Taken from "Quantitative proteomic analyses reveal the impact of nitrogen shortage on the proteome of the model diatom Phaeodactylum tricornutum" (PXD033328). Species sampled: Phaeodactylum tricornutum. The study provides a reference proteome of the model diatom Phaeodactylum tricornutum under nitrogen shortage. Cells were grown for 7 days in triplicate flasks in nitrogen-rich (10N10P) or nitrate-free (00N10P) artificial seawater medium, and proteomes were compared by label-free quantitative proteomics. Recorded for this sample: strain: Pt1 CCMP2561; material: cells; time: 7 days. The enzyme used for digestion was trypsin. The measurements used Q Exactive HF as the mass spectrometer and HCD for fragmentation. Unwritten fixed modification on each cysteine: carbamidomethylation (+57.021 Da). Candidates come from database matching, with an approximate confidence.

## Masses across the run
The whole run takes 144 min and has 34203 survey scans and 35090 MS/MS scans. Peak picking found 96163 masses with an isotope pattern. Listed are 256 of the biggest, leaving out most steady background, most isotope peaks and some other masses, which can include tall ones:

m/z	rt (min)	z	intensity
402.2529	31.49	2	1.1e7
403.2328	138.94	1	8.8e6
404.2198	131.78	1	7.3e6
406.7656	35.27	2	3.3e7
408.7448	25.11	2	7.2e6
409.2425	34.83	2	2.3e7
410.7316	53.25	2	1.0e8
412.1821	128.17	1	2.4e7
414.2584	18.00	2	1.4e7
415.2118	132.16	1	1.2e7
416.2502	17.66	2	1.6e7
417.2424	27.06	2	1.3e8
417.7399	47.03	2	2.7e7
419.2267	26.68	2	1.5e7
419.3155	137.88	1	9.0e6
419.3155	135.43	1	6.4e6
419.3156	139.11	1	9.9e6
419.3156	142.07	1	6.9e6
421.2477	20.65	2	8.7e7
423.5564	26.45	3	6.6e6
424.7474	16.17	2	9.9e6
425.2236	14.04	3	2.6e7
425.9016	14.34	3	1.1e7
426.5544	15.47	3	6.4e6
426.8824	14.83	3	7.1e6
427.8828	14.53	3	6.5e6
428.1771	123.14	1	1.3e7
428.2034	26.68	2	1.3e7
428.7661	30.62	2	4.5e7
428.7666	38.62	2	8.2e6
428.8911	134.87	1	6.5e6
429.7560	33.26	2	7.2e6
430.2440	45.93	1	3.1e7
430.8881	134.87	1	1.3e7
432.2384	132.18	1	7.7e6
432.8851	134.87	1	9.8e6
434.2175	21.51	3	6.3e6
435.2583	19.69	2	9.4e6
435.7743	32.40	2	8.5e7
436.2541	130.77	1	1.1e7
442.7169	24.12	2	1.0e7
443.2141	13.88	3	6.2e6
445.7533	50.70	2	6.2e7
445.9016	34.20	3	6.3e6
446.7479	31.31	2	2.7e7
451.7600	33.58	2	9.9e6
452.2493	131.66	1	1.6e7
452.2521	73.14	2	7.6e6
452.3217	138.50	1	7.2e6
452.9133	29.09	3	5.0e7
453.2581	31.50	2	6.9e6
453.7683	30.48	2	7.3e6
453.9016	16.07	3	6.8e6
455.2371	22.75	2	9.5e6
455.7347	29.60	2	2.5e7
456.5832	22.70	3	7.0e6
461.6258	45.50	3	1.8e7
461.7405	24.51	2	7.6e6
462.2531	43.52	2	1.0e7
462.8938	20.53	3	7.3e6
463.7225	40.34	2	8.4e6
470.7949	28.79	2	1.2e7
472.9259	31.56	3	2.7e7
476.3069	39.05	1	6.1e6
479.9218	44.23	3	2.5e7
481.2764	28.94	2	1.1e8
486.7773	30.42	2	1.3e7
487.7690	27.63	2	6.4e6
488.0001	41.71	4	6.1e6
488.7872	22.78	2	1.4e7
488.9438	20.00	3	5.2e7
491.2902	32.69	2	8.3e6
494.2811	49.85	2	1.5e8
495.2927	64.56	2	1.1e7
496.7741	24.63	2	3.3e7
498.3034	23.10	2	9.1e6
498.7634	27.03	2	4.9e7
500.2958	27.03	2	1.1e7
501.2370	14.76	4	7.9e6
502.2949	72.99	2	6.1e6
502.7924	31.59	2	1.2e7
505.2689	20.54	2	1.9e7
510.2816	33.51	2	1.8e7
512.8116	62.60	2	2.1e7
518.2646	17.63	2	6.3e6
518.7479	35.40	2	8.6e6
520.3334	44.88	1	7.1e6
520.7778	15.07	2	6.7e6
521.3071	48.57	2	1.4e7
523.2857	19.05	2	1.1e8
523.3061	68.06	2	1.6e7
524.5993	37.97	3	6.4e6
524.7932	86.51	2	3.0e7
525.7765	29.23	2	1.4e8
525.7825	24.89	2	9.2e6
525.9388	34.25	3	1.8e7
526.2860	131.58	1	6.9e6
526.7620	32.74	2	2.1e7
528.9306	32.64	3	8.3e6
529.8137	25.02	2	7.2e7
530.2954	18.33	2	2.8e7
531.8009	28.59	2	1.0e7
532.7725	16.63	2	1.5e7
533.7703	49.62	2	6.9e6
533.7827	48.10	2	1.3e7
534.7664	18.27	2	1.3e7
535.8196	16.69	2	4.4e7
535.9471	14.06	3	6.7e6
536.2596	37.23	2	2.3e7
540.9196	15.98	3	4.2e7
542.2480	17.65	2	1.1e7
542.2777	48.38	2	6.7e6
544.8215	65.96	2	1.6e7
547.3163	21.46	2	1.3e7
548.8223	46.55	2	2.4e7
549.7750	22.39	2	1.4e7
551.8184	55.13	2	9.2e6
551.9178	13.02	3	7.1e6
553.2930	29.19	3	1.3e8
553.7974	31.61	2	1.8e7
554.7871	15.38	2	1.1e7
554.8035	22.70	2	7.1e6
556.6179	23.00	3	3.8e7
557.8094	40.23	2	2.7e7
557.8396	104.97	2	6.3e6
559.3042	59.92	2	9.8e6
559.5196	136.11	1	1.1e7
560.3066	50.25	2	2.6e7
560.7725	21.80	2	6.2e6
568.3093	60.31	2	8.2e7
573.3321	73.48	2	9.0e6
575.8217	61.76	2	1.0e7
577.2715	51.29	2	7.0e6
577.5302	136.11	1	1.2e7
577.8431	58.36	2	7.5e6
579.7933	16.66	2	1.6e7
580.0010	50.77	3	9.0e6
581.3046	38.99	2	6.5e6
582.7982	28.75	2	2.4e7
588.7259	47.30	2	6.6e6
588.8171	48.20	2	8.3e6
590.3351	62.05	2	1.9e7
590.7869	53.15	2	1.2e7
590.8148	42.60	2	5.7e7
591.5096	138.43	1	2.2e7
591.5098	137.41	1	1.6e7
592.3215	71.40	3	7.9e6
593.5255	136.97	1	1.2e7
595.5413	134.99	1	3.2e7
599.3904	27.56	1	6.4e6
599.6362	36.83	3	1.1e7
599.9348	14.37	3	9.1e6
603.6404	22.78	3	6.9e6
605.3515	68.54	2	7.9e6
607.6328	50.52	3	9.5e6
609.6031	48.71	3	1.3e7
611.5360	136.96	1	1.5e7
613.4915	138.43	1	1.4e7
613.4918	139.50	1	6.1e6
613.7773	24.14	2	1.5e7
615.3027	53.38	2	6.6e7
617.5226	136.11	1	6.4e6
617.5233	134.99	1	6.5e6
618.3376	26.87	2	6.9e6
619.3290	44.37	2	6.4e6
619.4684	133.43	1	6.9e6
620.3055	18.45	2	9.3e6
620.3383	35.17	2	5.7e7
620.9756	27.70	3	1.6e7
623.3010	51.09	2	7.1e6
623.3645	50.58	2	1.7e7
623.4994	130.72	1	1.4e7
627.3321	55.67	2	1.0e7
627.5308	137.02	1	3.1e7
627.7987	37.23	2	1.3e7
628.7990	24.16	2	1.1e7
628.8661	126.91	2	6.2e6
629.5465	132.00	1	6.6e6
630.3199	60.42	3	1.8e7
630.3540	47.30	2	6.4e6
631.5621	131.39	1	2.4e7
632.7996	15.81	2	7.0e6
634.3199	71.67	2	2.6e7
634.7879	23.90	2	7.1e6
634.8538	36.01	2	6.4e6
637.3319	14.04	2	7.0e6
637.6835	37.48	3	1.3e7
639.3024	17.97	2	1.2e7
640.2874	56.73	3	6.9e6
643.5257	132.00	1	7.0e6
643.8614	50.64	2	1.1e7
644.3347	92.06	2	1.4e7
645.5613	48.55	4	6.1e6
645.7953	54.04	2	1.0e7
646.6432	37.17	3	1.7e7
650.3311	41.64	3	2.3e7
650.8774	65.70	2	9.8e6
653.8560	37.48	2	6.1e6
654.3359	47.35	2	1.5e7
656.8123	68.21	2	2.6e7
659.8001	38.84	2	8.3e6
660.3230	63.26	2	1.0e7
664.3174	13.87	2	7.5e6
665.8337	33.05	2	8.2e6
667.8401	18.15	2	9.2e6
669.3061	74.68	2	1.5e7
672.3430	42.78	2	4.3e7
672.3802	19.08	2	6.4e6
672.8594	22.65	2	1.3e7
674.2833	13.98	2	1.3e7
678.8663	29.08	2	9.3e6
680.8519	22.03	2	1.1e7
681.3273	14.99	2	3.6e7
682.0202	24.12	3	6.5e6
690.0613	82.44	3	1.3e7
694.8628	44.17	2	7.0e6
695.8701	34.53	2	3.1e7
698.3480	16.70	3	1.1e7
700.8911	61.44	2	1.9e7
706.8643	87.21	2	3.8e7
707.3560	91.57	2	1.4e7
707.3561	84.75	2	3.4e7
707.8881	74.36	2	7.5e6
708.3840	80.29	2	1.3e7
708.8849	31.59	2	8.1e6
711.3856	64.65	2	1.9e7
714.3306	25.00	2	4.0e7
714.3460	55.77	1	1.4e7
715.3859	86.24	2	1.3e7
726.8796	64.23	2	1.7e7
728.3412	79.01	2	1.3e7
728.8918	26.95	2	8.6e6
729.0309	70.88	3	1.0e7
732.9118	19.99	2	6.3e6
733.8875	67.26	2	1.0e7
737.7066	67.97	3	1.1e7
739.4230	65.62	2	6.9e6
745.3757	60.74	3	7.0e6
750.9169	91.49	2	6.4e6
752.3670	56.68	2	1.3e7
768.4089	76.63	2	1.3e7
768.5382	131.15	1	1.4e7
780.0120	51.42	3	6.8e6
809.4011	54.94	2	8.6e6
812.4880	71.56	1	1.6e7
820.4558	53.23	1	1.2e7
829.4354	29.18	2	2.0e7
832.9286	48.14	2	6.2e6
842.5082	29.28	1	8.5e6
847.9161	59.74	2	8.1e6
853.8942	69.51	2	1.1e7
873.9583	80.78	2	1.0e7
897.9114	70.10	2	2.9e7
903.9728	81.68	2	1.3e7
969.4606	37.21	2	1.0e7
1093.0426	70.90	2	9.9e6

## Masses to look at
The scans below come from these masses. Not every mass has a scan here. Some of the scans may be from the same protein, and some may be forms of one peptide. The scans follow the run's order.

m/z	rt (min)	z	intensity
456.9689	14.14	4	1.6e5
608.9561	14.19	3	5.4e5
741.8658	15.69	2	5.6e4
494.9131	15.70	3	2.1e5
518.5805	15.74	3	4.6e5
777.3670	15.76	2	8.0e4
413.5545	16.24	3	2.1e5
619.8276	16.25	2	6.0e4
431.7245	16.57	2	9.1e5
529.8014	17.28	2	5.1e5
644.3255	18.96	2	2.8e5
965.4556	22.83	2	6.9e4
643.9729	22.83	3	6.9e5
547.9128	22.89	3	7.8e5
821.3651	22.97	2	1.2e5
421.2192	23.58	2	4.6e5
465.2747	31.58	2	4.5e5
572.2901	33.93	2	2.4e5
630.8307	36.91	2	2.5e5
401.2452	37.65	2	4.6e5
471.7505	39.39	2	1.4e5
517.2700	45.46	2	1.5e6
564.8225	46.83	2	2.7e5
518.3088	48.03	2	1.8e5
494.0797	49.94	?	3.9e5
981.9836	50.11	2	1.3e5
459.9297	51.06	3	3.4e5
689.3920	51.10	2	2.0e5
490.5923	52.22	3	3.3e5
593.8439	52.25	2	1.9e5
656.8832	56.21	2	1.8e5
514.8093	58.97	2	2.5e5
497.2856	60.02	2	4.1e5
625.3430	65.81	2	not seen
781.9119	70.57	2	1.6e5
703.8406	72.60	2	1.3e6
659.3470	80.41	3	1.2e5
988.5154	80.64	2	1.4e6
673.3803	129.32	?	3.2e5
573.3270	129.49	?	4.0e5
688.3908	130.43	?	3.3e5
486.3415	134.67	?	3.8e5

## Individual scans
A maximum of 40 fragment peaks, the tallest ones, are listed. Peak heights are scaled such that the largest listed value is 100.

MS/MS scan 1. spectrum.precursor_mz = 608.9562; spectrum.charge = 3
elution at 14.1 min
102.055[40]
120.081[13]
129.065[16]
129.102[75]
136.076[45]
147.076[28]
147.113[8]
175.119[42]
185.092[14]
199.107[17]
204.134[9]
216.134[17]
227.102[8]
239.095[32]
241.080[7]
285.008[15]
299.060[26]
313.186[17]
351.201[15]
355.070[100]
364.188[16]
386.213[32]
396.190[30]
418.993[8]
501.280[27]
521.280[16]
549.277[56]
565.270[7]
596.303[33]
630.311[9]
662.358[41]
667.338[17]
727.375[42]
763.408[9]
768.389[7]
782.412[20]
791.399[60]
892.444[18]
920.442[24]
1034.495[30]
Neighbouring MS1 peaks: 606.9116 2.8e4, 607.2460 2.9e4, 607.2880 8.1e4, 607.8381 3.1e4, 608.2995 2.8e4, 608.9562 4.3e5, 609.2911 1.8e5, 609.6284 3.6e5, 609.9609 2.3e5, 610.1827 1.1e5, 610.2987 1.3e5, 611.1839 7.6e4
Possible peptides:
1. RTQYLEENPEM[Oxidation]KDR	0.99
Peak annotations: 102.055 [immonium E], 136.076 [immonium Y], 175.119 [y1], 364.188 [y6-CH4SO(2+)], 386.213 [b3], 396.190 [y6(2+)], 501.280 [y4-CH4SO], 521.280 [a4], 549.277 [b4], 565.270 [y4], 662.358 [b5], 727.375 [y6-CH4SO], 763.408 [a6], 791.399 [b6], 892.444 [a7], 920.442 [b7], 1034.495 [b8]

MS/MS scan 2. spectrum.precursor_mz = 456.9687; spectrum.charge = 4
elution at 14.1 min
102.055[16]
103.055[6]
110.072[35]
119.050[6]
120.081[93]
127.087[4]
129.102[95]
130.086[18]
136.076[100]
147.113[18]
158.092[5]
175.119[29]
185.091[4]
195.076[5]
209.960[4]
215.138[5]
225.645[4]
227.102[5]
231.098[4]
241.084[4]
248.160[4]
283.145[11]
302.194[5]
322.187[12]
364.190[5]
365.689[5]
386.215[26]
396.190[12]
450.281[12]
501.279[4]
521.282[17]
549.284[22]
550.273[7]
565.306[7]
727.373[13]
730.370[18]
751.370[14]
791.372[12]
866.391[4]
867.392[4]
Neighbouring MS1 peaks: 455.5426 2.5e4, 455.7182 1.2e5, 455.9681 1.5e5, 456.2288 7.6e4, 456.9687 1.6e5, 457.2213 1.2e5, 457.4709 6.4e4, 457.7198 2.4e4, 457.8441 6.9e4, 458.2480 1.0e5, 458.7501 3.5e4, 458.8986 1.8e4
Same neutral mass as scan 1, at another charge and at about the same time. Shared peaks include that scan's b3, b4, y1 and y6(2+).
Possible peptides:
1. RTQYLEENPEM[Oxidation]KDR	0.90
Peak annotations: 102.055 [immonium E], 136.076 [immonium Y], 158.092 [y1-NH3], 175.119 [y1], 283.145 [y4(2+)], 364.190 [y6-CH4SO(2+)], 386.215 [b3], 396.190 [y6(2+)], 501.279 [y4-CH4SO], 521.282 [a4], 549.284 [b4], 727.373 [y6-CH4SO], 791.372 [y6]

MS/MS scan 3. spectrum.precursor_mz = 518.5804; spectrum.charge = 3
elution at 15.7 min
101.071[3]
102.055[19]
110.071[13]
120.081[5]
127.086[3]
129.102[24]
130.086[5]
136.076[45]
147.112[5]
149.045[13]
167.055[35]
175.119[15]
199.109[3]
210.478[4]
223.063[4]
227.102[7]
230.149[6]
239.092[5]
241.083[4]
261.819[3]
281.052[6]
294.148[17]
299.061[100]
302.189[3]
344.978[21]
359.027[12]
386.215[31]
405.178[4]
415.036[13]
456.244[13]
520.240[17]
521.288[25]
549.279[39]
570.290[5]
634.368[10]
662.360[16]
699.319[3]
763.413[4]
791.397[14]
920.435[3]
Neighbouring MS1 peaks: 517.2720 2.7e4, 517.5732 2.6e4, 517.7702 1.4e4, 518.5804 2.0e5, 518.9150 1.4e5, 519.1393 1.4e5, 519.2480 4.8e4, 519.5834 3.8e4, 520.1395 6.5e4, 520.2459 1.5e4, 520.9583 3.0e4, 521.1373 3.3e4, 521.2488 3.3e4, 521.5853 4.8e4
Against scan 2, the neutral mass is about 271.13 Da lighter. The peaks in common include scan 2's b3 and b4. Shifted by that mass: that scan's y6 to 520.240 (y4 here).
Possible peptides:
1. RTQYLEENPEM[Oxidation]K	0.99
Peak annotations: 101.071 [immonium Q], 102.055 [immonium E], 129.102 [y1-H2O], 130.086 [y1-NH3], 136.076 [immonium Y], 147.112 [y1], 230.149 [y2-CH4SO], 294.148 [y2], 386.215 [b3], 405.178 [y3-H2O], 456.244 [y4-CH4SO], 520.240 [y4], 549.279 [b4], 570.290 [y5-CH4SO], 634.368 [a5], 662.360 [b5], 699.319 [y11(2+)], 763.413 [a6], 791.397 [b6], 920.435 [b7]

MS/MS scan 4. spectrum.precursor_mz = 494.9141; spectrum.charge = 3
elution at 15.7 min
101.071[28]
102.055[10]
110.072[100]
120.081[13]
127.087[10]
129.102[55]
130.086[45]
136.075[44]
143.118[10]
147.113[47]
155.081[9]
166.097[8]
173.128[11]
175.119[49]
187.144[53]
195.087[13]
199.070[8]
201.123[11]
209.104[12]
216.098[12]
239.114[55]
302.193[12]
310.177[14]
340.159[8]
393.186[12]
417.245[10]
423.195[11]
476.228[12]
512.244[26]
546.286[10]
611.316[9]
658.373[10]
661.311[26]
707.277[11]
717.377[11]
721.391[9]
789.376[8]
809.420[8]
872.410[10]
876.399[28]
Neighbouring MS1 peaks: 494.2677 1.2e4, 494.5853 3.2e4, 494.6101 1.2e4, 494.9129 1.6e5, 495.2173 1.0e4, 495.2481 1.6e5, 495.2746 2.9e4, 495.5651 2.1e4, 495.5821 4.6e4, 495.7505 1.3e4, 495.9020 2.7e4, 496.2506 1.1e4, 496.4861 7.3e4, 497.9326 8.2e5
Possible peptides:
1. THTTAVSSQM[Oxidation]LYK	0.99
Peak annotations: 101.071 [immonium Q], 110.072 [immonium H], 129.102 [y1-H2O], 130.086 [y1-NH3], 136.075 [immonium Y], 147.113 [y1], 216.098 [internal SQ], 239.114 [b2], 310.177 [y2], 340.159 [b3], 393.186 [b8(2+)], 423.195 [b4-H2O], 512.244 [b5], 611.316 [b6], 872.410 [y7]

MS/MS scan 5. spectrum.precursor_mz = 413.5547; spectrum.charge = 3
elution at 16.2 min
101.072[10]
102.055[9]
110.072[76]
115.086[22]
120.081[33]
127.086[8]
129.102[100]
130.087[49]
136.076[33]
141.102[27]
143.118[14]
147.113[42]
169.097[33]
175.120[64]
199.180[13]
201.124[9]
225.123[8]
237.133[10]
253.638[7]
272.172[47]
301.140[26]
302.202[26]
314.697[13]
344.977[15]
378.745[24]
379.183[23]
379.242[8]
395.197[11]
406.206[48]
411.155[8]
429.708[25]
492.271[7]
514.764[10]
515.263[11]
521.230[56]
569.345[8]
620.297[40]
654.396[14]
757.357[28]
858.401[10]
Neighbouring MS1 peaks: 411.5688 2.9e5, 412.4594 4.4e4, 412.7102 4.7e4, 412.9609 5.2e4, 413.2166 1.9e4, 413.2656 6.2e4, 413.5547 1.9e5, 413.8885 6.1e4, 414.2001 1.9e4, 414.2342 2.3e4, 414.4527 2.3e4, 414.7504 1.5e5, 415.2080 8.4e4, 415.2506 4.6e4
Possible peptides:
1. IPAVTHVDGSSR	0.99
Peak annotations: 110.072 [immonium H], 175.120 [y1], 379.183 [y7(2+)], 406.206 [y4], 429.708 [y8(2+)], 514.764 [y10(2+)], 515.263 [y10(2+)+i], 521.230 [y5], 620.297 [y6], 757.357 [y7], 858.401 [y8]

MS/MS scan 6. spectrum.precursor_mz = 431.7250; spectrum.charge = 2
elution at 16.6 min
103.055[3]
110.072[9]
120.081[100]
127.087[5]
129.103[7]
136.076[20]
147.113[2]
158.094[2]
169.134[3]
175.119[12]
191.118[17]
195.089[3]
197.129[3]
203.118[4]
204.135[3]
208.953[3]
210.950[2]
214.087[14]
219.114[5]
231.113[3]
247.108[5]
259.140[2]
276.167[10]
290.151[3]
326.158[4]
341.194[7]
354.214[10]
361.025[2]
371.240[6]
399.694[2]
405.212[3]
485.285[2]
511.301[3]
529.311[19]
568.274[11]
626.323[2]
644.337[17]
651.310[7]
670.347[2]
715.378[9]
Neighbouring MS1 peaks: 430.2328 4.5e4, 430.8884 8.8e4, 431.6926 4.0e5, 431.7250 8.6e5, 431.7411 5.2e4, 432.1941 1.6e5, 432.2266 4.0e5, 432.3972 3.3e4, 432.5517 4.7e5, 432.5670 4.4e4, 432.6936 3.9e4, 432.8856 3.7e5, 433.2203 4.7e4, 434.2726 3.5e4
Possible peptides:
1. FADGTPVR	0.99
Peak annotations: 120.081 [immonium F], 158.094 [y1-NH3], 169.134 [internal PV-CO], 175.119 [y1], 191.118 [a2], 197.129 [internal PV], 219.114 [b2], 354.214 [y3-NH3], 371.240 [y3], 511.301 [y5-H2O], 529.311 [y5], 626.323 [y6-H2O], 644.337 [y6], 715.378 [y7]

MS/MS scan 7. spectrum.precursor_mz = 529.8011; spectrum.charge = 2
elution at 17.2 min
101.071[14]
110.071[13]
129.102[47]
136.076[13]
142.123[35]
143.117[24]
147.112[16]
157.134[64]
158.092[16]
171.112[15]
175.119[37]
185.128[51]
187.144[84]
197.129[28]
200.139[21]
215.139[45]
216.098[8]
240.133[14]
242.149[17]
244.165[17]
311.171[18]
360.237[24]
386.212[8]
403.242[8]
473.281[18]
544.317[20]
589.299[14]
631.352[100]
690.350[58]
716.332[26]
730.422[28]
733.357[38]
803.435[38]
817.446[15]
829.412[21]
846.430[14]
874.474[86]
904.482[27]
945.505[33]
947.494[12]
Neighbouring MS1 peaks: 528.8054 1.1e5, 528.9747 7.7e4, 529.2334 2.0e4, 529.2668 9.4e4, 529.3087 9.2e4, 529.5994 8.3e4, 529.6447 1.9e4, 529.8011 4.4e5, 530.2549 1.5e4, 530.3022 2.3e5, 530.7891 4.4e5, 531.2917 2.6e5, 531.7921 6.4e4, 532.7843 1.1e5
Possible peptides:
1. LAGSVSAVQAR	0.99
Peak annotations: 101.071 [immonium Q], 143.117 [internal AV-CO], 157.134 [a2], 158.092 [y1-NH3], 171.112 [internal AV], 175.119 [y1], 185.128 [b2], 216.098 [internal AGS], 242.149 [b3], 311.171 [b4-H2O], 473.281 [y4], 544.317 [y5], 631.352 [y6], 730.422 [y7], 817.446 [y8], 874.474 [y9], 945.505 [y10]

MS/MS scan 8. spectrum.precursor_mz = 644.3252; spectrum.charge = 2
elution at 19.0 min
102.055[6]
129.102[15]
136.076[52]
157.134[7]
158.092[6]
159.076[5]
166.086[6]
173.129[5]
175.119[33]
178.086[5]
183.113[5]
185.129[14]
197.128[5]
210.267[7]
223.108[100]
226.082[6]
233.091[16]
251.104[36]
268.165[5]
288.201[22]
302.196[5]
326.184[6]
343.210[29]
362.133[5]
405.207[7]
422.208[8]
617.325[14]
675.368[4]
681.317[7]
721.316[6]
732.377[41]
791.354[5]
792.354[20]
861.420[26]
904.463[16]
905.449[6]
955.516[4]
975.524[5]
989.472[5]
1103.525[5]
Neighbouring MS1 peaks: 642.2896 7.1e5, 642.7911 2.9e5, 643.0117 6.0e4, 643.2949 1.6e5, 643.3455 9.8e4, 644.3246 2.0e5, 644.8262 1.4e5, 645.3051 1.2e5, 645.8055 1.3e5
Possible peptides:
1. LANQEGGFQPAR	0.99
Peak annotations: 102.055 [immonium E], 157.134 [a2], 158.092 [y1-NH3], 175.119 [y1], 185.129 [b2], 326.184 [y3-NH3], 343.210 [y3], 422.208 [y8-H2O(2+)], 732.377 [y7], 861.420 [y8], 989.472 [y9], 1103.525 [y10]

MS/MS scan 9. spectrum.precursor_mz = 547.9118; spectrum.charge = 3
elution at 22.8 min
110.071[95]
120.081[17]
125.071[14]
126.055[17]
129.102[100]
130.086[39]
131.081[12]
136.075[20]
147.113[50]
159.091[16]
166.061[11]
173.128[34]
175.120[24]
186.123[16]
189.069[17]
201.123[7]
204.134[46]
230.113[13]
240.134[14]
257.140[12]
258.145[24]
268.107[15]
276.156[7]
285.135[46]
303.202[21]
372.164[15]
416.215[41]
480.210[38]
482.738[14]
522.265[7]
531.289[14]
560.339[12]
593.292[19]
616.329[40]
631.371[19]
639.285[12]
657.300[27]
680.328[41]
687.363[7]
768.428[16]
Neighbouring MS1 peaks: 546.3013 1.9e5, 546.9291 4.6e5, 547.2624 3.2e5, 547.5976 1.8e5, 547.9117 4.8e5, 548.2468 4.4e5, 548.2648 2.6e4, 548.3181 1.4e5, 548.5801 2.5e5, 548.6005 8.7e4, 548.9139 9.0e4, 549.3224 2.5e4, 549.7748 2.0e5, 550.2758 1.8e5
Possible peptides:
1. FHSLDGM[Oxidation]SASIGM[Oxidation]EK	0.99
Peak annotations: 110.071 [immonium H], 120.081 [immonium F], 129.102 [y1-H2O], 130.086 [y1-NH3], 147.113 [y1], 173.128 [internal SL-CO], 201.123 [internal SL], 257.140 [a2], 258.145 [y2-H2O], 276.156 [y2], 285.135 [b2], 372.164 [b3], 416.215 [y4-CH4SO], 480.210 [y4], 593.292 [y5], 616.329 [y6-CH4SO], 639.285 [b6-H2O], 657.300 [b6], 680.328 [y6], 687.363 [y7-CH4SO]

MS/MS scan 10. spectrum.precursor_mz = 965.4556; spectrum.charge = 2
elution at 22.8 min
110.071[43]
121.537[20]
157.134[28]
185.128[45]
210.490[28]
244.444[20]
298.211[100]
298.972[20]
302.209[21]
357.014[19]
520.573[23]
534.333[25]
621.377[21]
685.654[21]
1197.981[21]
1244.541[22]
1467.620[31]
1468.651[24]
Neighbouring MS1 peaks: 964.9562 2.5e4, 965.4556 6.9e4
Possible peptides:
1. ALLVHSDTPM[Oxidation]NAECPTR with an M+2 precursor	0.40
Peak annotations: 110.071 [immonium H], 157.134 [a2], 185.128 [b2], 298.211 [b3], 534.333 [b5], 621.377 [b6], 1467.620 [y13-CH4SO]

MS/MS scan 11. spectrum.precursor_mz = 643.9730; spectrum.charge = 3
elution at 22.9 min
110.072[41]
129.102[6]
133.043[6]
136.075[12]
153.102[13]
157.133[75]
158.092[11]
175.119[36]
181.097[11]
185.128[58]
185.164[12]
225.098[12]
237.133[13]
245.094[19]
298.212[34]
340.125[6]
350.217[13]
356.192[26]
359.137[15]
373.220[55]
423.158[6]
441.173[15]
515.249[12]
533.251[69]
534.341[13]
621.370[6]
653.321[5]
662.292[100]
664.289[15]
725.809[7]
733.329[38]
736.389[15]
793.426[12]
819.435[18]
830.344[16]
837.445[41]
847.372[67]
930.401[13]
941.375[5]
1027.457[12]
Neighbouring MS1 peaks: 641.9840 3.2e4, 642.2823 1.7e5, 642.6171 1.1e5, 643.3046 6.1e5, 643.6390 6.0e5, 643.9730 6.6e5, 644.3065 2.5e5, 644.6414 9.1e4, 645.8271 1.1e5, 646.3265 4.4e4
Possible peptides:
1. ALLVHSDTPM[Oxidation]NAECPTR with an M+2 precursor	0.99
Peak annotations: 110.072 [immonium H], 133.043 [immonium C(cam)], 157.133 [a2], 158.092 [y1-NH3], 175.119 [y1], 185.128 [b2], 225.098 [internal HS], 237.133 [internal VH], 245.094 [internal PM[Oxidation]], 298.212 [b3], 340.125 [internal HSD], 350.217 [internal LVH], 356.192 [y3-NH3], 359.137 [internal PM[Oxidation]N], 373.220 [y3], 441.173 [internal HSDT], 533.251 [y4], 534.341 [b5], 621.370 [b6], 662.292 [y5], 733.329 [y6], 819.435 [b8-H2O], 830.344 [y7-NH3], 837.445 [b8], 847.372 [y7], 1027.457 [y9-CH4SO]

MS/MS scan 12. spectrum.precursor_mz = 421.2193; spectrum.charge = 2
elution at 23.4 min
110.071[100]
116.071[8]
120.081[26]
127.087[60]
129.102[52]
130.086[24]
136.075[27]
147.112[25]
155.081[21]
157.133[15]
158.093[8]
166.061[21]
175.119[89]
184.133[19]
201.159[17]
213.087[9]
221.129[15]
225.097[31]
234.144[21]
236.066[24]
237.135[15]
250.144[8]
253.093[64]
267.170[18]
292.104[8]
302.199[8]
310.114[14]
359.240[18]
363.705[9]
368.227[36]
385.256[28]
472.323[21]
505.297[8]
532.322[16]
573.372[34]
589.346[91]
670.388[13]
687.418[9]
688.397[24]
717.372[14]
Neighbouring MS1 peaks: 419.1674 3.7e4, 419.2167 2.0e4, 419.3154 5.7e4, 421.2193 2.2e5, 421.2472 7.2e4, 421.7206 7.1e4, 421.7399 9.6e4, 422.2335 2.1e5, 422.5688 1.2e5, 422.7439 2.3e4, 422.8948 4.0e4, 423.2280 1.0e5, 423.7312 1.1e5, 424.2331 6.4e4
Possible peptides:
1. DHGFPLR	0.99
Peak annotations: 110.071 [immonium H], 120.081 [immonium F], 158.093 [y1-NH3], 175.119 [y1], 225.097 [a2], 253.093 [b2], 292.104 [b3-H2O], 310.114 [b3], 363.705 [y6(2+)], 368.227 [y3-NH3], 385.256 [y3], 532.322 [y4], 589.346 [y5]

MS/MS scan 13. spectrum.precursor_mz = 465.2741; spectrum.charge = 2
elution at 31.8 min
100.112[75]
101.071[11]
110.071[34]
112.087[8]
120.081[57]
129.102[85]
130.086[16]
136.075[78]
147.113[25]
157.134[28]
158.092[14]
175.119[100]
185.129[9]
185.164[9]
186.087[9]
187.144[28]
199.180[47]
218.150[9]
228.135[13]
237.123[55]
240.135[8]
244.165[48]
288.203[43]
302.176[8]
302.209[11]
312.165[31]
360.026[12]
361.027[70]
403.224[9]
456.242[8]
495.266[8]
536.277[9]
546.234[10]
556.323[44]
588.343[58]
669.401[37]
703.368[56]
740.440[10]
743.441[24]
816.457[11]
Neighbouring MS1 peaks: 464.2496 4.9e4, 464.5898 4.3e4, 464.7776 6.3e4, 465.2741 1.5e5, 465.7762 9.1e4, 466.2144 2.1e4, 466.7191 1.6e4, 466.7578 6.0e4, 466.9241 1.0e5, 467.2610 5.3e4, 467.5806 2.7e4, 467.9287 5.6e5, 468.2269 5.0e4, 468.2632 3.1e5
Possible peptides:
1. ILDGATLAR	0.85
Peak annotations: 112.087 [immonium R-NH3], 158.092 [y1-NH3], 175.119 [y1], 199.180 [a2], 588.343 [y6], 703.368 [y7], 816.457 [y8]

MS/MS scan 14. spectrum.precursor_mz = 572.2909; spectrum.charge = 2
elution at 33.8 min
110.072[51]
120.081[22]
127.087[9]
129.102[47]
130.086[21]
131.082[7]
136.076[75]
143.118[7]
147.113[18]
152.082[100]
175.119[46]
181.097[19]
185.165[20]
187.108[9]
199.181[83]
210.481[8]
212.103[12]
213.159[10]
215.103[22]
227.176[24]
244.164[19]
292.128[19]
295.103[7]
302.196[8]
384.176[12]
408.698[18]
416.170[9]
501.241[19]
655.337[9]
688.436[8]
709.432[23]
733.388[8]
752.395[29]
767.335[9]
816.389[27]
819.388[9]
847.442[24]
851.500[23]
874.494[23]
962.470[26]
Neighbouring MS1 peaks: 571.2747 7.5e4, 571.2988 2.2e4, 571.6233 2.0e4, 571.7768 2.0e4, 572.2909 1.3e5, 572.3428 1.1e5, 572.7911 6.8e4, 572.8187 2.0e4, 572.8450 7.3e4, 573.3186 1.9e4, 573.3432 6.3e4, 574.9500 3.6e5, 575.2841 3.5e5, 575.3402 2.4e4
Possible peptides:
1. VDIPNVDM[Oxidation]PK	0.90
Peak annotations: 129.102 [y1-H2O], 130.086 [y1-NH3], 147.113 [y1], 187.108 [a2], 215.103 [b2], 244.164 [y2], 408.698 [y7(2+)], 655.337 [y6-CH4SO], 752.395 [y7-CH4SO], 816.389 [y7]

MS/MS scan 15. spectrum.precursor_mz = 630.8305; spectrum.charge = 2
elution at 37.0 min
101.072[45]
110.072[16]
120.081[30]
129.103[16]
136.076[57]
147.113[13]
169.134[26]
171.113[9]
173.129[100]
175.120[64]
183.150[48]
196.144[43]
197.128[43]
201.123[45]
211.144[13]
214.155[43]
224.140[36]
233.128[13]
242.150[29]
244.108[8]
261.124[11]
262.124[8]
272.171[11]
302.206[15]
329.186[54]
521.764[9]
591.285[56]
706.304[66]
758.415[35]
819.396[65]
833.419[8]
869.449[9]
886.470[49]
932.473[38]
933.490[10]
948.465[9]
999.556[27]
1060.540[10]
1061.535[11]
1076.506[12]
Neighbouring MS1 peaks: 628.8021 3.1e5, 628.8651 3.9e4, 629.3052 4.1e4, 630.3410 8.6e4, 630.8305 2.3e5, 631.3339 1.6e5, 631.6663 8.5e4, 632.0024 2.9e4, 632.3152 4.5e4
Possible peptides:
1. SIQLLDSNNTR	0.99
Peak annotations: 101.072 [immonium Q], 173.129 [a2], 175.120 [y1], 201.123 [b2], 214.155 [internal IQ-CO], 242.150 [internal IQ], 329.186 [b3], 521.764 [y9-H2O(2+)], 591.285 [y5], 706.304 [y6], 819.396 [y7], 932.473 [y8], 1060.540 [y9], 1061.535 [y9+i]

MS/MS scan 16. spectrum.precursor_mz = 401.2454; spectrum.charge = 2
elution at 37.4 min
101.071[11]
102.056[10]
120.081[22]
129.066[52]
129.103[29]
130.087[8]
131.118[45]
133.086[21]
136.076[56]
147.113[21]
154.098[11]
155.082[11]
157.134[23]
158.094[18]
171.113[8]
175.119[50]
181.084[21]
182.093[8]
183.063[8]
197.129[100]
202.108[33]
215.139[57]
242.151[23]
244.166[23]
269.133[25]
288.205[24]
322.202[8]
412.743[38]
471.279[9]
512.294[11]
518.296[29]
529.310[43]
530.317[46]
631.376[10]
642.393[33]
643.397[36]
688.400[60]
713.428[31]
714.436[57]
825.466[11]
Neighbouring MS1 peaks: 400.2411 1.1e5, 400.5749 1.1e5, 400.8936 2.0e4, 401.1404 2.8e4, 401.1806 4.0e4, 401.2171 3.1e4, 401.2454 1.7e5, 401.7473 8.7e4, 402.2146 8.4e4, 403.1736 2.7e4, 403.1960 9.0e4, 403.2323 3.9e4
Possible peptides:
1. IGITELR	0.98
Peak annotations: 102.056 [immonium E], 158.094 [y1-NH3], 171.113 [b2], 175.119 [y1], 288.205 [y2], 518.296 [y4], 631.376 [y5], 688.400 [y6]

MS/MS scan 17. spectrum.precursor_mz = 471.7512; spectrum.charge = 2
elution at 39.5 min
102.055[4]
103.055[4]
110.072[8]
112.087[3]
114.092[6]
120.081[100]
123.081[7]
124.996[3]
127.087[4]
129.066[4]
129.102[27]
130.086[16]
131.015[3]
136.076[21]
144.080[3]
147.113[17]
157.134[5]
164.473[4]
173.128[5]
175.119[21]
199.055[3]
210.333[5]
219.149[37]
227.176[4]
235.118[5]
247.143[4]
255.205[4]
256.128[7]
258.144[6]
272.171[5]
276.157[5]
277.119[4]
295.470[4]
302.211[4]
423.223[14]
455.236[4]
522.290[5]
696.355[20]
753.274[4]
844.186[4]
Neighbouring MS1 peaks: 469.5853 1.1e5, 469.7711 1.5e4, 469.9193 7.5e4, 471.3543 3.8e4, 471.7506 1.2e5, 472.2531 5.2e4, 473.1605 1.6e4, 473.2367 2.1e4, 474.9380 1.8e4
Possible peptides:
1. FVSSVFEK	0.99
Peak annotations: 102.055 [immonium E], 120.081 [immonium F], 129.102 [y1-H2O], 130.086 [y1-NH3], 147.113 [y1], 219.149 [a2], 247.143 [b2], 258.144 [y2-H2O], 276.157 [y2], 277.119 [internal FE], 423.223 [y3], 522.290 [y4], 696.355 [y6]

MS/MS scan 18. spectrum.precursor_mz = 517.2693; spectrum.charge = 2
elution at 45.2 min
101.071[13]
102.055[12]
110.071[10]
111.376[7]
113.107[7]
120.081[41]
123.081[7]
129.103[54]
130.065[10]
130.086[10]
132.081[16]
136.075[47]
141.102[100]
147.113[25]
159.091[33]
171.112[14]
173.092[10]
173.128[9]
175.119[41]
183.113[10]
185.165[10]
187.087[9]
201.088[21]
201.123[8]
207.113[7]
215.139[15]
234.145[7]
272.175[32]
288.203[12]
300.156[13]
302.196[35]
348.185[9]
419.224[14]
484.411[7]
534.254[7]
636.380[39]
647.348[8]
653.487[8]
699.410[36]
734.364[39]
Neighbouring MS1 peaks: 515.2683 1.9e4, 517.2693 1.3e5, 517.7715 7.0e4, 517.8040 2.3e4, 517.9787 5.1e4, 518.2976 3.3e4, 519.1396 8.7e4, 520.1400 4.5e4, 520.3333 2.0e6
Possible peptides:
1. LWSLDANSK	0.99
Peak annotations: 129.103 [y1-H2O], 130.086 [y1-NH3], 147.113 [y1], 159.091 [immonium W], 234.145 [y2], 272.175 [a2], 300.156 [internal LDA], 348.185 [y3], 419.224 [y4], 534.254 [y5], 647.348 [y6], 734.364 [y7]

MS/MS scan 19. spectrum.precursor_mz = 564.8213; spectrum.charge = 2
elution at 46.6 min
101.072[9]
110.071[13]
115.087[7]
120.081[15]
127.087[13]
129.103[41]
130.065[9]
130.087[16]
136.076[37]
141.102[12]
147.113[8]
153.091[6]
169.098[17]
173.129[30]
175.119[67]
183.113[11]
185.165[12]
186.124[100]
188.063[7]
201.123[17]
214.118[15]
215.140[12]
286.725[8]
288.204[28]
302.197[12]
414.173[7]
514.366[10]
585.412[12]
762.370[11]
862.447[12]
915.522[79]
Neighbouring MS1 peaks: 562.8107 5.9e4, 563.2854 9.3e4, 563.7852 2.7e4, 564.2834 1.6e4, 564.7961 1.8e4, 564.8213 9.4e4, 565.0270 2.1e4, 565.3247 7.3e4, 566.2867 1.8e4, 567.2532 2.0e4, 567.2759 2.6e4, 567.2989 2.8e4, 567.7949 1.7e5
Possible peptides:
1. NVSNEALLLR	0.99
Peak annotations: 175.119 [y1], 186.124 [a2], 214.118 [b2], 288.204 [y2], 514.366 [y4], 585.412 [y5], 915.522 [y8]

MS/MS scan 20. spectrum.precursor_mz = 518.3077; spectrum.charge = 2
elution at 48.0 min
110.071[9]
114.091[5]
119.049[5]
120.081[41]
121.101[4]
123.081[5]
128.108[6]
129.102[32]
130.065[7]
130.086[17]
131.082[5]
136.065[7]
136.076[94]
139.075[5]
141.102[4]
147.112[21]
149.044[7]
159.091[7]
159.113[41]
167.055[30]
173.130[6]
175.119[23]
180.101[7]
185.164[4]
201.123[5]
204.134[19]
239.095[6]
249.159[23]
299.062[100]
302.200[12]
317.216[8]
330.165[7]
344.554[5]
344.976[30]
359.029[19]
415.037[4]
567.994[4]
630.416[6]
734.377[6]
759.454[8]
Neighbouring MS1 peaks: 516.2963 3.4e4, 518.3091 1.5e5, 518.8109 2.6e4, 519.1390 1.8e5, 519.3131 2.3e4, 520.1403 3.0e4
Possible peptides:
1. IYETVILGK	0.99
Peak annotations: 129.102 [y1-H2O], 130.086 [y1-NH3], 136.076 [immonium Y], 147.112 [y1], 204.134 [y2], 249.159 [a2], 317.216 [y3], 330.165 [internal ETV], 630.416 [y6], 759.454 [y7]

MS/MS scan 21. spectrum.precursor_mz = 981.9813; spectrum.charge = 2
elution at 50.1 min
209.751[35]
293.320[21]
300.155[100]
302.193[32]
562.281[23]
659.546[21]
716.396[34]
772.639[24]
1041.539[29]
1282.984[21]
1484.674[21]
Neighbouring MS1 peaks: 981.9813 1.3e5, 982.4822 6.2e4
Possible peptides:
1. ADIVYLCSPNNPTGAAATK	0.60
Peak annotations: 300.155 [b3], 562.281 [b5], 716.396 [y8], 1041.539 [y11], 1484.674 [b14-H2O]

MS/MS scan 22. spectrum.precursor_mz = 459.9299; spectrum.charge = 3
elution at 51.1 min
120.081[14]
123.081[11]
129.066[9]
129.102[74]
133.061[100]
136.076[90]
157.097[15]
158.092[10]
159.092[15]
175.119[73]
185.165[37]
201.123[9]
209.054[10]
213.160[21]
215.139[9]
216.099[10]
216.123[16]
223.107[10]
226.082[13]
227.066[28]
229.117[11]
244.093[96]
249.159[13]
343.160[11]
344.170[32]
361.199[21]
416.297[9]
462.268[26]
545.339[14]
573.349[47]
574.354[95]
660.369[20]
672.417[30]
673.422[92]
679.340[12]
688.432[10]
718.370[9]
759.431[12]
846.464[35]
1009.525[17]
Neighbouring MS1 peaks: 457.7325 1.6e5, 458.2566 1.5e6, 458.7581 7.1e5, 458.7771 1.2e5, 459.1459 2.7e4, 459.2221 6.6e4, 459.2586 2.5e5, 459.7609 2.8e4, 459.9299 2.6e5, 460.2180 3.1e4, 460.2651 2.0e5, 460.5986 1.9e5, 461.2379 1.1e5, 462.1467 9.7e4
Possible peptides:
1. GVVLYSVDELRK	0.99
Peak annotations: 129.102 [a2], 136.076 [immonium Y], 157.097 [b2], 416.297 [y3], 545.339 [y4], 660.369 [y5], 759.431 [y6], 846.464 [y7], 1009.525 [y8]

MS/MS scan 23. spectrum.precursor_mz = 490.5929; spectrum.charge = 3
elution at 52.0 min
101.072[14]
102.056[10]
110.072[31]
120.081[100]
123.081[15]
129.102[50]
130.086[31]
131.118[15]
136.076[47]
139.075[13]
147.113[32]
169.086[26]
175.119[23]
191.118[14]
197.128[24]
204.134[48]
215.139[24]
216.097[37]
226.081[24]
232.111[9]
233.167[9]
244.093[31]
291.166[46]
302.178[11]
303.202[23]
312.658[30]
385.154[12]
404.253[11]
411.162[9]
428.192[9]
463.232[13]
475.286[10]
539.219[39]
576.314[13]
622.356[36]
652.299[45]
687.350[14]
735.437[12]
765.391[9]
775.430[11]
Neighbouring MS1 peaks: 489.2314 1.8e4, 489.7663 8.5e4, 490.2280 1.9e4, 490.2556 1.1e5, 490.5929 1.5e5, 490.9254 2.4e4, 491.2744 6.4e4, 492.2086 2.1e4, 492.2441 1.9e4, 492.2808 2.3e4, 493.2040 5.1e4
Possible peptides:
1. DGTHQLLQLCVGK with an M+1 precursor	0.99
Peak annotations: 101.072 [immonium Q], 110.072 [immonium H], 129.102 [y1-H2O], 130.086 [y1-NH3], 147.113 [y1], 204.134 [y2], 303.202 [y3], 411.162 [b4], 463.232 [y4], 539.219 [b5], 576.314 [y5], 652.299 [b6], 687.350 [y6-NH3], 765.391 [b7]

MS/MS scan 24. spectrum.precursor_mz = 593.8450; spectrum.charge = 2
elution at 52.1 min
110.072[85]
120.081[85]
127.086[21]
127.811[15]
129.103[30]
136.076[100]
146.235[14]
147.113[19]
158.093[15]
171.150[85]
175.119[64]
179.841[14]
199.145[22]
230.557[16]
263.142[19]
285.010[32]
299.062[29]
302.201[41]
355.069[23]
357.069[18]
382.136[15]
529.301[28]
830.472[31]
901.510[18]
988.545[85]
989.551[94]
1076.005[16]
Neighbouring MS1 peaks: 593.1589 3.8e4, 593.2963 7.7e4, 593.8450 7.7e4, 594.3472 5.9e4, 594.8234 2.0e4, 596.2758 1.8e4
Possible peptides:
1. VVSASDAVALVR	0.90
Peak annotations: 158.093 [y1-NH3], 171.150 [a2], 175.119 [y1], 199.145 [b2], 830.472 [y8], 901.510 [y9], 988.545 [y10], 989.551 [y10+i]

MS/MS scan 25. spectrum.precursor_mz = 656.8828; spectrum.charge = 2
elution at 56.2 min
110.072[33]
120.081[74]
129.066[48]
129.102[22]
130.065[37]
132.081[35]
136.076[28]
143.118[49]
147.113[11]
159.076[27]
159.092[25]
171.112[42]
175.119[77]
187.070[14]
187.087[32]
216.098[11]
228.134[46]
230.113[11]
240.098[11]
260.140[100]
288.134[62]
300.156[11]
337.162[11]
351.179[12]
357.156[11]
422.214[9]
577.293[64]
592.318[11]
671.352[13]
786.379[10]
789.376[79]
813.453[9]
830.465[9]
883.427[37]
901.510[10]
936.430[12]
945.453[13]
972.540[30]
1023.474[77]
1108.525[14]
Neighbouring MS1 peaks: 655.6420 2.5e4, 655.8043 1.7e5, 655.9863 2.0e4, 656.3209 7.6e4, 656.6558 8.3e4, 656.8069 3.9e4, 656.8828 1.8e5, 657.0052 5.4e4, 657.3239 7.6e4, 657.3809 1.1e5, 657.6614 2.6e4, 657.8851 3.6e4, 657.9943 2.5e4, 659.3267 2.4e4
Possible peptides:
1. GLGLAAQNTNLLK	0.99
Peak annotations: 129.102 [y1-H2O], 143.118 [a2], 147.113 [y1], 171.112 [b2], 228.134 [b3], 813.453 [y7-NH3], 830.465 [y7], 901.510 [y8], 972.540 [y9]

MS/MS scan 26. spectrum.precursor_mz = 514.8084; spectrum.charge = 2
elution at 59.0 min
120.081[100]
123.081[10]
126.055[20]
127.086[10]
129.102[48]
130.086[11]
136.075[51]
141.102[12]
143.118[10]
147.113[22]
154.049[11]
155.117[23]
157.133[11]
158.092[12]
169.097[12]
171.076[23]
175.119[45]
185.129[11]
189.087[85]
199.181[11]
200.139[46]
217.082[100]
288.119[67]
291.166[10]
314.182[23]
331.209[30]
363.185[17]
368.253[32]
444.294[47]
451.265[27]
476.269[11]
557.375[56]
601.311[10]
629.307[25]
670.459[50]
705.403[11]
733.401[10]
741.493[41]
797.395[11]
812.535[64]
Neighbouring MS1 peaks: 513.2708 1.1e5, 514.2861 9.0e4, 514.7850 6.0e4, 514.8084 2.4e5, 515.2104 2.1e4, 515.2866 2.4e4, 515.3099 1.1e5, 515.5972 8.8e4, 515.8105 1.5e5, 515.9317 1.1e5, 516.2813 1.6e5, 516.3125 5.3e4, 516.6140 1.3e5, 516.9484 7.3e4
Possible peptides:
1. SEAALILGVR	0.99
Peak annotations: 157.133 [internal AL-CO], 158.092 [y1-NH3], 175.119 [y1], 185.129 [internal AL], 189.087 [a2], 217.082 [b2], 288.119 [b3], 314.182 [y3-NH3], 331.209 [y3], 444.294 [y4], 557.375 [y5], 670.459 [y6], 741.493 [y7], 812.535 [y8]

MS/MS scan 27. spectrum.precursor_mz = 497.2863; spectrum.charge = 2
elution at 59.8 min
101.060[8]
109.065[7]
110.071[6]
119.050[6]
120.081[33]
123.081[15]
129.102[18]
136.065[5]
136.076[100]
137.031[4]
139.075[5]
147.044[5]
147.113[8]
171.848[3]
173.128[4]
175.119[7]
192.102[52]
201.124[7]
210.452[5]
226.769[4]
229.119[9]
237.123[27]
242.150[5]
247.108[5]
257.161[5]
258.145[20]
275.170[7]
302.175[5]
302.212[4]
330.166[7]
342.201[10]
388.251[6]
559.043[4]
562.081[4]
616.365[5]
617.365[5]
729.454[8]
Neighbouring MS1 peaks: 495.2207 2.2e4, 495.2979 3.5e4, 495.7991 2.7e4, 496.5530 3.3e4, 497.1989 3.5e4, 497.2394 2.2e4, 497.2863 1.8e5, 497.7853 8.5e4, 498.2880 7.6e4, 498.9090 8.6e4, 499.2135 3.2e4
Possible peptides:
1. YTLDILQK	0.99
Peak annotations: 129.102 [y1-H2O], 136.076 [immonium Y], 147.113 [y1], 201.124 [internal LD-CO], 229.119 [internal LD], 237.123 [a2], 242.150 [internal LQ], 247.108 [b2-H2O], 257.161 [y2-H2O], 258.145 [y2-NH3], 275.170 [y2], 330.166 [internal TLD], 342.201 [internal LDI], 388.251 [y3], 616.365 [y5], 729.454 [y6]

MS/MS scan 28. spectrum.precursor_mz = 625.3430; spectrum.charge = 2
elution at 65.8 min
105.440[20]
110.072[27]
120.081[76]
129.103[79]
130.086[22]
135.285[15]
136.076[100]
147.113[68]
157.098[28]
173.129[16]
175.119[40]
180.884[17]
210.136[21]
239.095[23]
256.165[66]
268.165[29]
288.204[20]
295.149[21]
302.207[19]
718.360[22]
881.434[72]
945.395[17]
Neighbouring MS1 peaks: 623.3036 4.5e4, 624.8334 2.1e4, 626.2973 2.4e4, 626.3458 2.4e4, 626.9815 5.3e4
Relative to scan 22, the neutral mass is about 128.10 Da lighter. Shared peaks include scan 22's b2. Shifted by that mass: scan 22's y3 to 288.204 (y2 here), y7 to 718.360 (y6 here), y8 to 881.434 (y7 here).
Possible peptides:
1. GVVLYSVDELR	0.99
Peak annotations: 129.103 [a2], 136.076 [immonium Y], 157.098 [b2], 175.119 [y1], 256.165 [b3], 288.204 [y2], 718.360 [y6], 881.434 [y7]

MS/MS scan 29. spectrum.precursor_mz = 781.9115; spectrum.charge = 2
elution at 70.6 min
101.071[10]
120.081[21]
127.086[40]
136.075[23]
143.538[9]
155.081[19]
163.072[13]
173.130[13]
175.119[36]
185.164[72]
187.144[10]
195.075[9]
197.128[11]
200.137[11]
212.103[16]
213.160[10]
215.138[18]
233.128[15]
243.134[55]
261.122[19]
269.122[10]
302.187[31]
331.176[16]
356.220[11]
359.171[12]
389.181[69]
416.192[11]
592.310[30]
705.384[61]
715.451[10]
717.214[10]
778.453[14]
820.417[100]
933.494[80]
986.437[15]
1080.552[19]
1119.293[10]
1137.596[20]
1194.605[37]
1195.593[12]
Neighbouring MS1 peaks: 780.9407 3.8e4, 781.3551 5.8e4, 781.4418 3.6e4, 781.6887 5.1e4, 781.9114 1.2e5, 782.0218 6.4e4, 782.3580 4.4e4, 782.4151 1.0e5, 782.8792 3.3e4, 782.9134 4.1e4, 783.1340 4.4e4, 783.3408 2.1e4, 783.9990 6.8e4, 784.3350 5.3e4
Possible peptides:
1. LTGPGGFIDITQSTR	0.99
Peak annotations: 101.071 [immonium Q], 120.081 [immonium F], 127.086 [internal GP-CO], 155.081 [internal GP], 175.119 [y1], 187.144 [a2], 197.128 [b2-H2O], 212.103 [internal GPG], 215.138 [b2], 269.122 [internal GPGG], 359.171 [internal PGGF], 592.310 [y5], 705.384 [y6], 820.417 [y7], 933.494 [y8], 1080.552 [y9], 1137.596 [y10], 1194.605 [y11]

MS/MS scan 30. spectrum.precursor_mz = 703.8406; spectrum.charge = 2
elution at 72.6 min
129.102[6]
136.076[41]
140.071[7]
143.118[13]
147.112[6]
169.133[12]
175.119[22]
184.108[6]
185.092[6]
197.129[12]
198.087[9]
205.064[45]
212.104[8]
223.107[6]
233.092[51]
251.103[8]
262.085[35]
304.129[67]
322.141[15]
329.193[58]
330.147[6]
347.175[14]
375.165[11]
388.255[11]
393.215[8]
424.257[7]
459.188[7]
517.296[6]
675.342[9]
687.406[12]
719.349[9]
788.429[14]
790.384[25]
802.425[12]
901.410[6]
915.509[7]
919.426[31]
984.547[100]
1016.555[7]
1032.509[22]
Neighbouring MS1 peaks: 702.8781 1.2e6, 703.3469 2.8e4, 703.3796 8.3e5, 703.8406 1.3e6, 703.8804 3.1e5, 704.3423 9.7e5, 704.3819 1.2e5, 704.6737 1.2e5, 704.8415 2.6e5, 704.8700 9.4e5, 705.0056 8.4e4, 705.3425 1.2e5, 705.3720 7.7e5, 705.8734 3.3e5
Possible peptides:
1. M[Oxidation]GGLLEAFQDGPR	0.99
Peak annotations: 175.119 [y1], 198.087 [b3-CH4SO], 205.064 [b2], 262.085 [b3], 329.193 [y3], 347.175 [a4], 375.165 [b4], 424.257 [b5-CH4SO], 719.349 [y6], 790.384 [y7], 901.410 [y8-H2O], 919.426 [y8], 1032.509 [y9]

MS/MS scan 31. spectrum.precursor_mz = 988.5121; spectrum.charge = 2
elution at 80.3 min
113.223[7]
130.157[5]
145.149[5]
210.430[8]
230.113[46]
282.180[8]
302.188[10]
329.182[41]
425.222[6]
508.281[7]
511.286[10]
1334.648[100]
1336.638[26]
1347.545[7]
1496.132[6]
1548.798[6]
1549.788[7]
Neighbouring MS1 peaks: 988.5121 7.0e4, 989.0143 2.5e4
Possible peptides:
1. TQVVTIPGAGFGPGGEGYLR	0.90
Peak annotations: 230.113 [b2], 329.182 [b3], 511.286 [b5-H2O], 1334.648 [y14]

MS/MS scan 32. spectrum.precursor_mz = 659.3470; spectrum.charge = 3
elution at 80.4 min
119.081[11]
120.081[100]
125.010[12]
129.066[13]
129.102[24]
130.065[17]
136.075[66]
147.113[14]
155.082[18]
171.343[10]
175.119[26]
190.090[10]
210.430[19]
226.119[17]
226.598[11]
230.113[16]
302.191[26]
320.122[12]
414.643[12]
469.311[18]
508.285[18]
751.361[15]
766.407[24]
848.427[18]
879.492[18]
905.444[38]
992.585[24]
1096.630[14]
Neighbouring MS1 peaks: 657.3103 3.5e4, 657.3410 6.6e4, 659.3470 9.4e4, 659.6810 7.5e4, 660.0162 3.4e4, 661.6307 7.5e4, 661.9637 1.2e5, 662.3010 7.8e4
Possible peptides:
1. TQVVTIPGAGFGPGGEGYLR	0.90
Peak annotations: 120.081 [immonium F], 129.066 [internal GA], 136.075 [immonium Y], 155.082 [internal PG], 175.119 [y1], 226.119 [internal PGA], 230.113 [b2], 508.285 [y4], 751.361 [y7], 848.427 [y8], 905.444 [y9]

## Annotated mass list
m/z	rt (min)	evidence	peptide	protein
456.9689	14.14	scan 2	RTQYLEENPEM[Oxidation]KDR	Aminotransferase class I/classII large domain-containing protein (B7G959)
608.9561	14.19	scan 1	RTQYLEENPEM[Oxidation]KDR	Aminotransferase class I/classII large domain-containing protein (B7G959)
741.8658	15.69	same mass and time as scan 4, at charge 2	THTTAVSSQM[Oxidation]LYK	phenylalanine--tRNA ligase (B7FSL5)
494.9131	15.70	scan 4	THTTAVSSQM[Oxidation]LYK	phenylalanine--tRNA ligase (B7FSL5)
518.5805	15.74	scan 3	RTQYLEENPEM[Oxidation]K	Aminotransferase class I/classII large domain-containing protein (B7G959)
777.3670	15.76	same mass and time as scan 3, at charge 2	RTQYLEENPEM[Oxidation]K	Aminotransferase class I/classII large domain-containing protein (B7G959)
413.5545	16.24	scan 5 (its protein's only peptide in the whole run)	IPAVTHVDGSSR	Carbamoyltransferase (A0A8J9X0U9) (rests on one peptide)
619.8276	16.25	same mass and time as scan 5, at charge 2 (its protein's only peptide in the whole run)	IPAVTHVDGSSR	Carbamoyltransferase (A0A8J9X0U9) (rests on one peptide)
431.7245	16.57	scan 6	FADGTPVR	Aminotransferase class I/classII large domain-containing protein (B7G959)
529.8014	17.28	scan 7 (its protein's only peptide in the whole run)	LAGSVSAVQAR	Uncharacterized protein (A0A8J9TJQ0) (rests on one peptide)
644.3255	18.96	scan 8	LANQEGGFQPAR	phenylalanine--tRNA ligase (B7FSL5)
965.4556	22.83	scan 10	ALLVHSDTPM[Oxidation]NAECPTR with an M+2 precursor (only a guess)	Cytochrome b5 heme-binding domain-containing protein (A0A8J9TLS5), if the peptide is right
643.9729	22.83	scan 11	ALLVHSDTPM[Oxidation]NAECPTR with an M+2 precursor	Cytochrome b5 heme-binding domain-containing protein (A0A8J9TLS5)
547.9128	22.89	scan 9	FHSLDGM[Oxidation]SASIGM[Oxidation]EK	Cytochrome b5 heme-binding domain-containing protein (A0A8J9TLS5)
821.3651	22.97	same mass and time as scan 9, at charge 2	FHSLDGM[Oxidation]SASIGM[Oxidation]EK	Cytochrome b5 heme-binding domain-containing protein (A0A8J9TLS5)
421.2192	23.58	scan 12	DHGFPLR	Cytochrome b5 heme-binding domain-containing protein (A0A8J9TLS5)
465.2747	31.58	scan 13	ILDGATLAR	-
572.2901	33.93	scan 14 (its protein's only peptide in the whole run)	VDIPNVDM[Oxidation]PK	Uncharacterized protein (B7GCG4) (rests on one peptide)
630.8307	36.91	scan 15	SIQLLDSNNTR	Phosphoinositide phospholipase C (B7S3T2)
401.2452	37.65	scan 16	IGITELR	phenylalanine--tRNA ligase (B7FSL5)
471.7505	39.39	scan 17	FVSSVFEK	a variant or close relative of Succinyl-CoA:3-ketoacid-coenzyme A transferase (B7G2E2)
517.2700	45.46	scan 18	LWSLDANSK	PsbP C-terminal domain-containing protein (B7G6V4)
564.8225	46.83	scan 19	NVSNEALLLR	Phosphoinositide phospholipase C (B7S3T2)
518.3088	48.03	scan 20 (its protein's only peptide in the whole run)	IYETVILGK	General transcription factor TFIIB (A0A8J9S4U6) (rests on one peptide)
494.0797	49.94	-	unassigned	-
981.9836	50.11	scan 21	ADIVYLCSPNNPTGAAATK (uncertain)	Aminotransferase class I/classII large domain-containing protein (B7G959), if the peptide is right
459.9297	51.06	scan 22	GVVLYSVDELRK	Cytochrome b5 heme-binding domain-containing protein (A0A8J9TLS5)
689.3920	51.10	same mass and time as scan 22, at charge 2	GVVLYSVDELRK	Cytochrome b5 heme-binding domain-containing protein (A0A8J9TLS5)
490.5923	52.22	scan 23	DGTHQLLQLCVGK with an M+1 precursor	PsbP C-terminal domain-containing protein (B7G6V4)
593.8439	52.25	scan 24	VVSASDAVALVR	Succinyl-CoA:3-ketoacid-coenzyme A transferase (B7G2E2)
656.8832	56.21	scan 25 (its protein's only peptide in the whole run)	GLGLAAQNTNLLK	rpl5 (rests on one peptide)
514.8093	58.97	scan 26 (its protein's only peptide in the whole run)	SEAALILGVR	J domain-containing protein (A0A8J9S3B3) (rests on one peptide)
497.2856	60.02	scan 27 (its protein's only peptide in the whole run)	YTLDILQK	CRAL-TRIO domain-containing protein (A0A8J9SWZ4) (rests on one peptide)
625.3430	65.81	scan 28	GVVLYSVDELR	Cytochrome b5 heme-binding domain-containing protein (A0A8J9TLS5)
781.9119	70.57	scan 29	LTGPGGFIDITQSTR	Succinyl-CoA:3-ketoacid-coenzyme A transferase (B7G2E2)
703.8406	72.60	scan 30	M[Oxidation]GGLLEAFQDGPR	PsbP C-terminal domain-containing protein (B7G6V4)
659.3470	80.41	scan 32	TQVVTIPGAGFGPGGEGYLR	Aminotransferase class I/classII large domain-containing protein (B7G959)
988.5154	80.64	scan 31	TQVVTIPGAGFGPGGEGYLR	Aminotransferase class I/classII large domain-containing protein (B7G959)
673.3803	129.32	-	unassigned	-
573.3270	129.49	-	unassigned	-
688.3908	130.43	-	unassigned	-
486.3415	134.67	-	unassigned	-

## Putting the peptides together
- Scans 1, 2, 3, 6, 31 and 32: 4 peptides of Aminotransferase class I/classII large domain-containing protein (PHATRDRAFT_22909, B7G959). These scans cover residues 59-72, 305-312 and 402-421 of its 443 residues. Scan 21 may belong here too.
- Scans 4, 8 and 16: 3 peptides of phenylalanine--tRNA ligase (PHATRDRAFT_25331, B7FSL5). These scans cover residues 329-353 and 402-408 of its 505 residues.
- Scans 9, 11, 12, 22 and 28: 5 peptides of Cytochrome b5 heme-binding domain-containing protein (PTTT1_LOCUS47413, A0A8J9TLS5). These scans cover residues 226-242, 286-297, 369-383 and 405-411 of its 600 residues. Scan 10 may belong here too.
- Scans 15 and 19: 2 peptides of Phosphoinositide phospholipase C (PHATRDRAFT_bd1000, B7S3T2). These scans cover residues 225-234 and 861-871 of its 889 residues.
- Scans 17, 24 and 29: 3 peptides of Succinyl-CoA:3-ketoacid-coenzyme A transferase (PHATRDRAFT_21350, B7G2E2) or of its close relatives.
- Scans 18, 23 and 30: 3 peptides of PsbP C-terminal domain-containing protein (PHATRDRAFT_48359, B7G6V4). These scans cover residues 68-80, 172-184 and 187-195 of its 218 residues.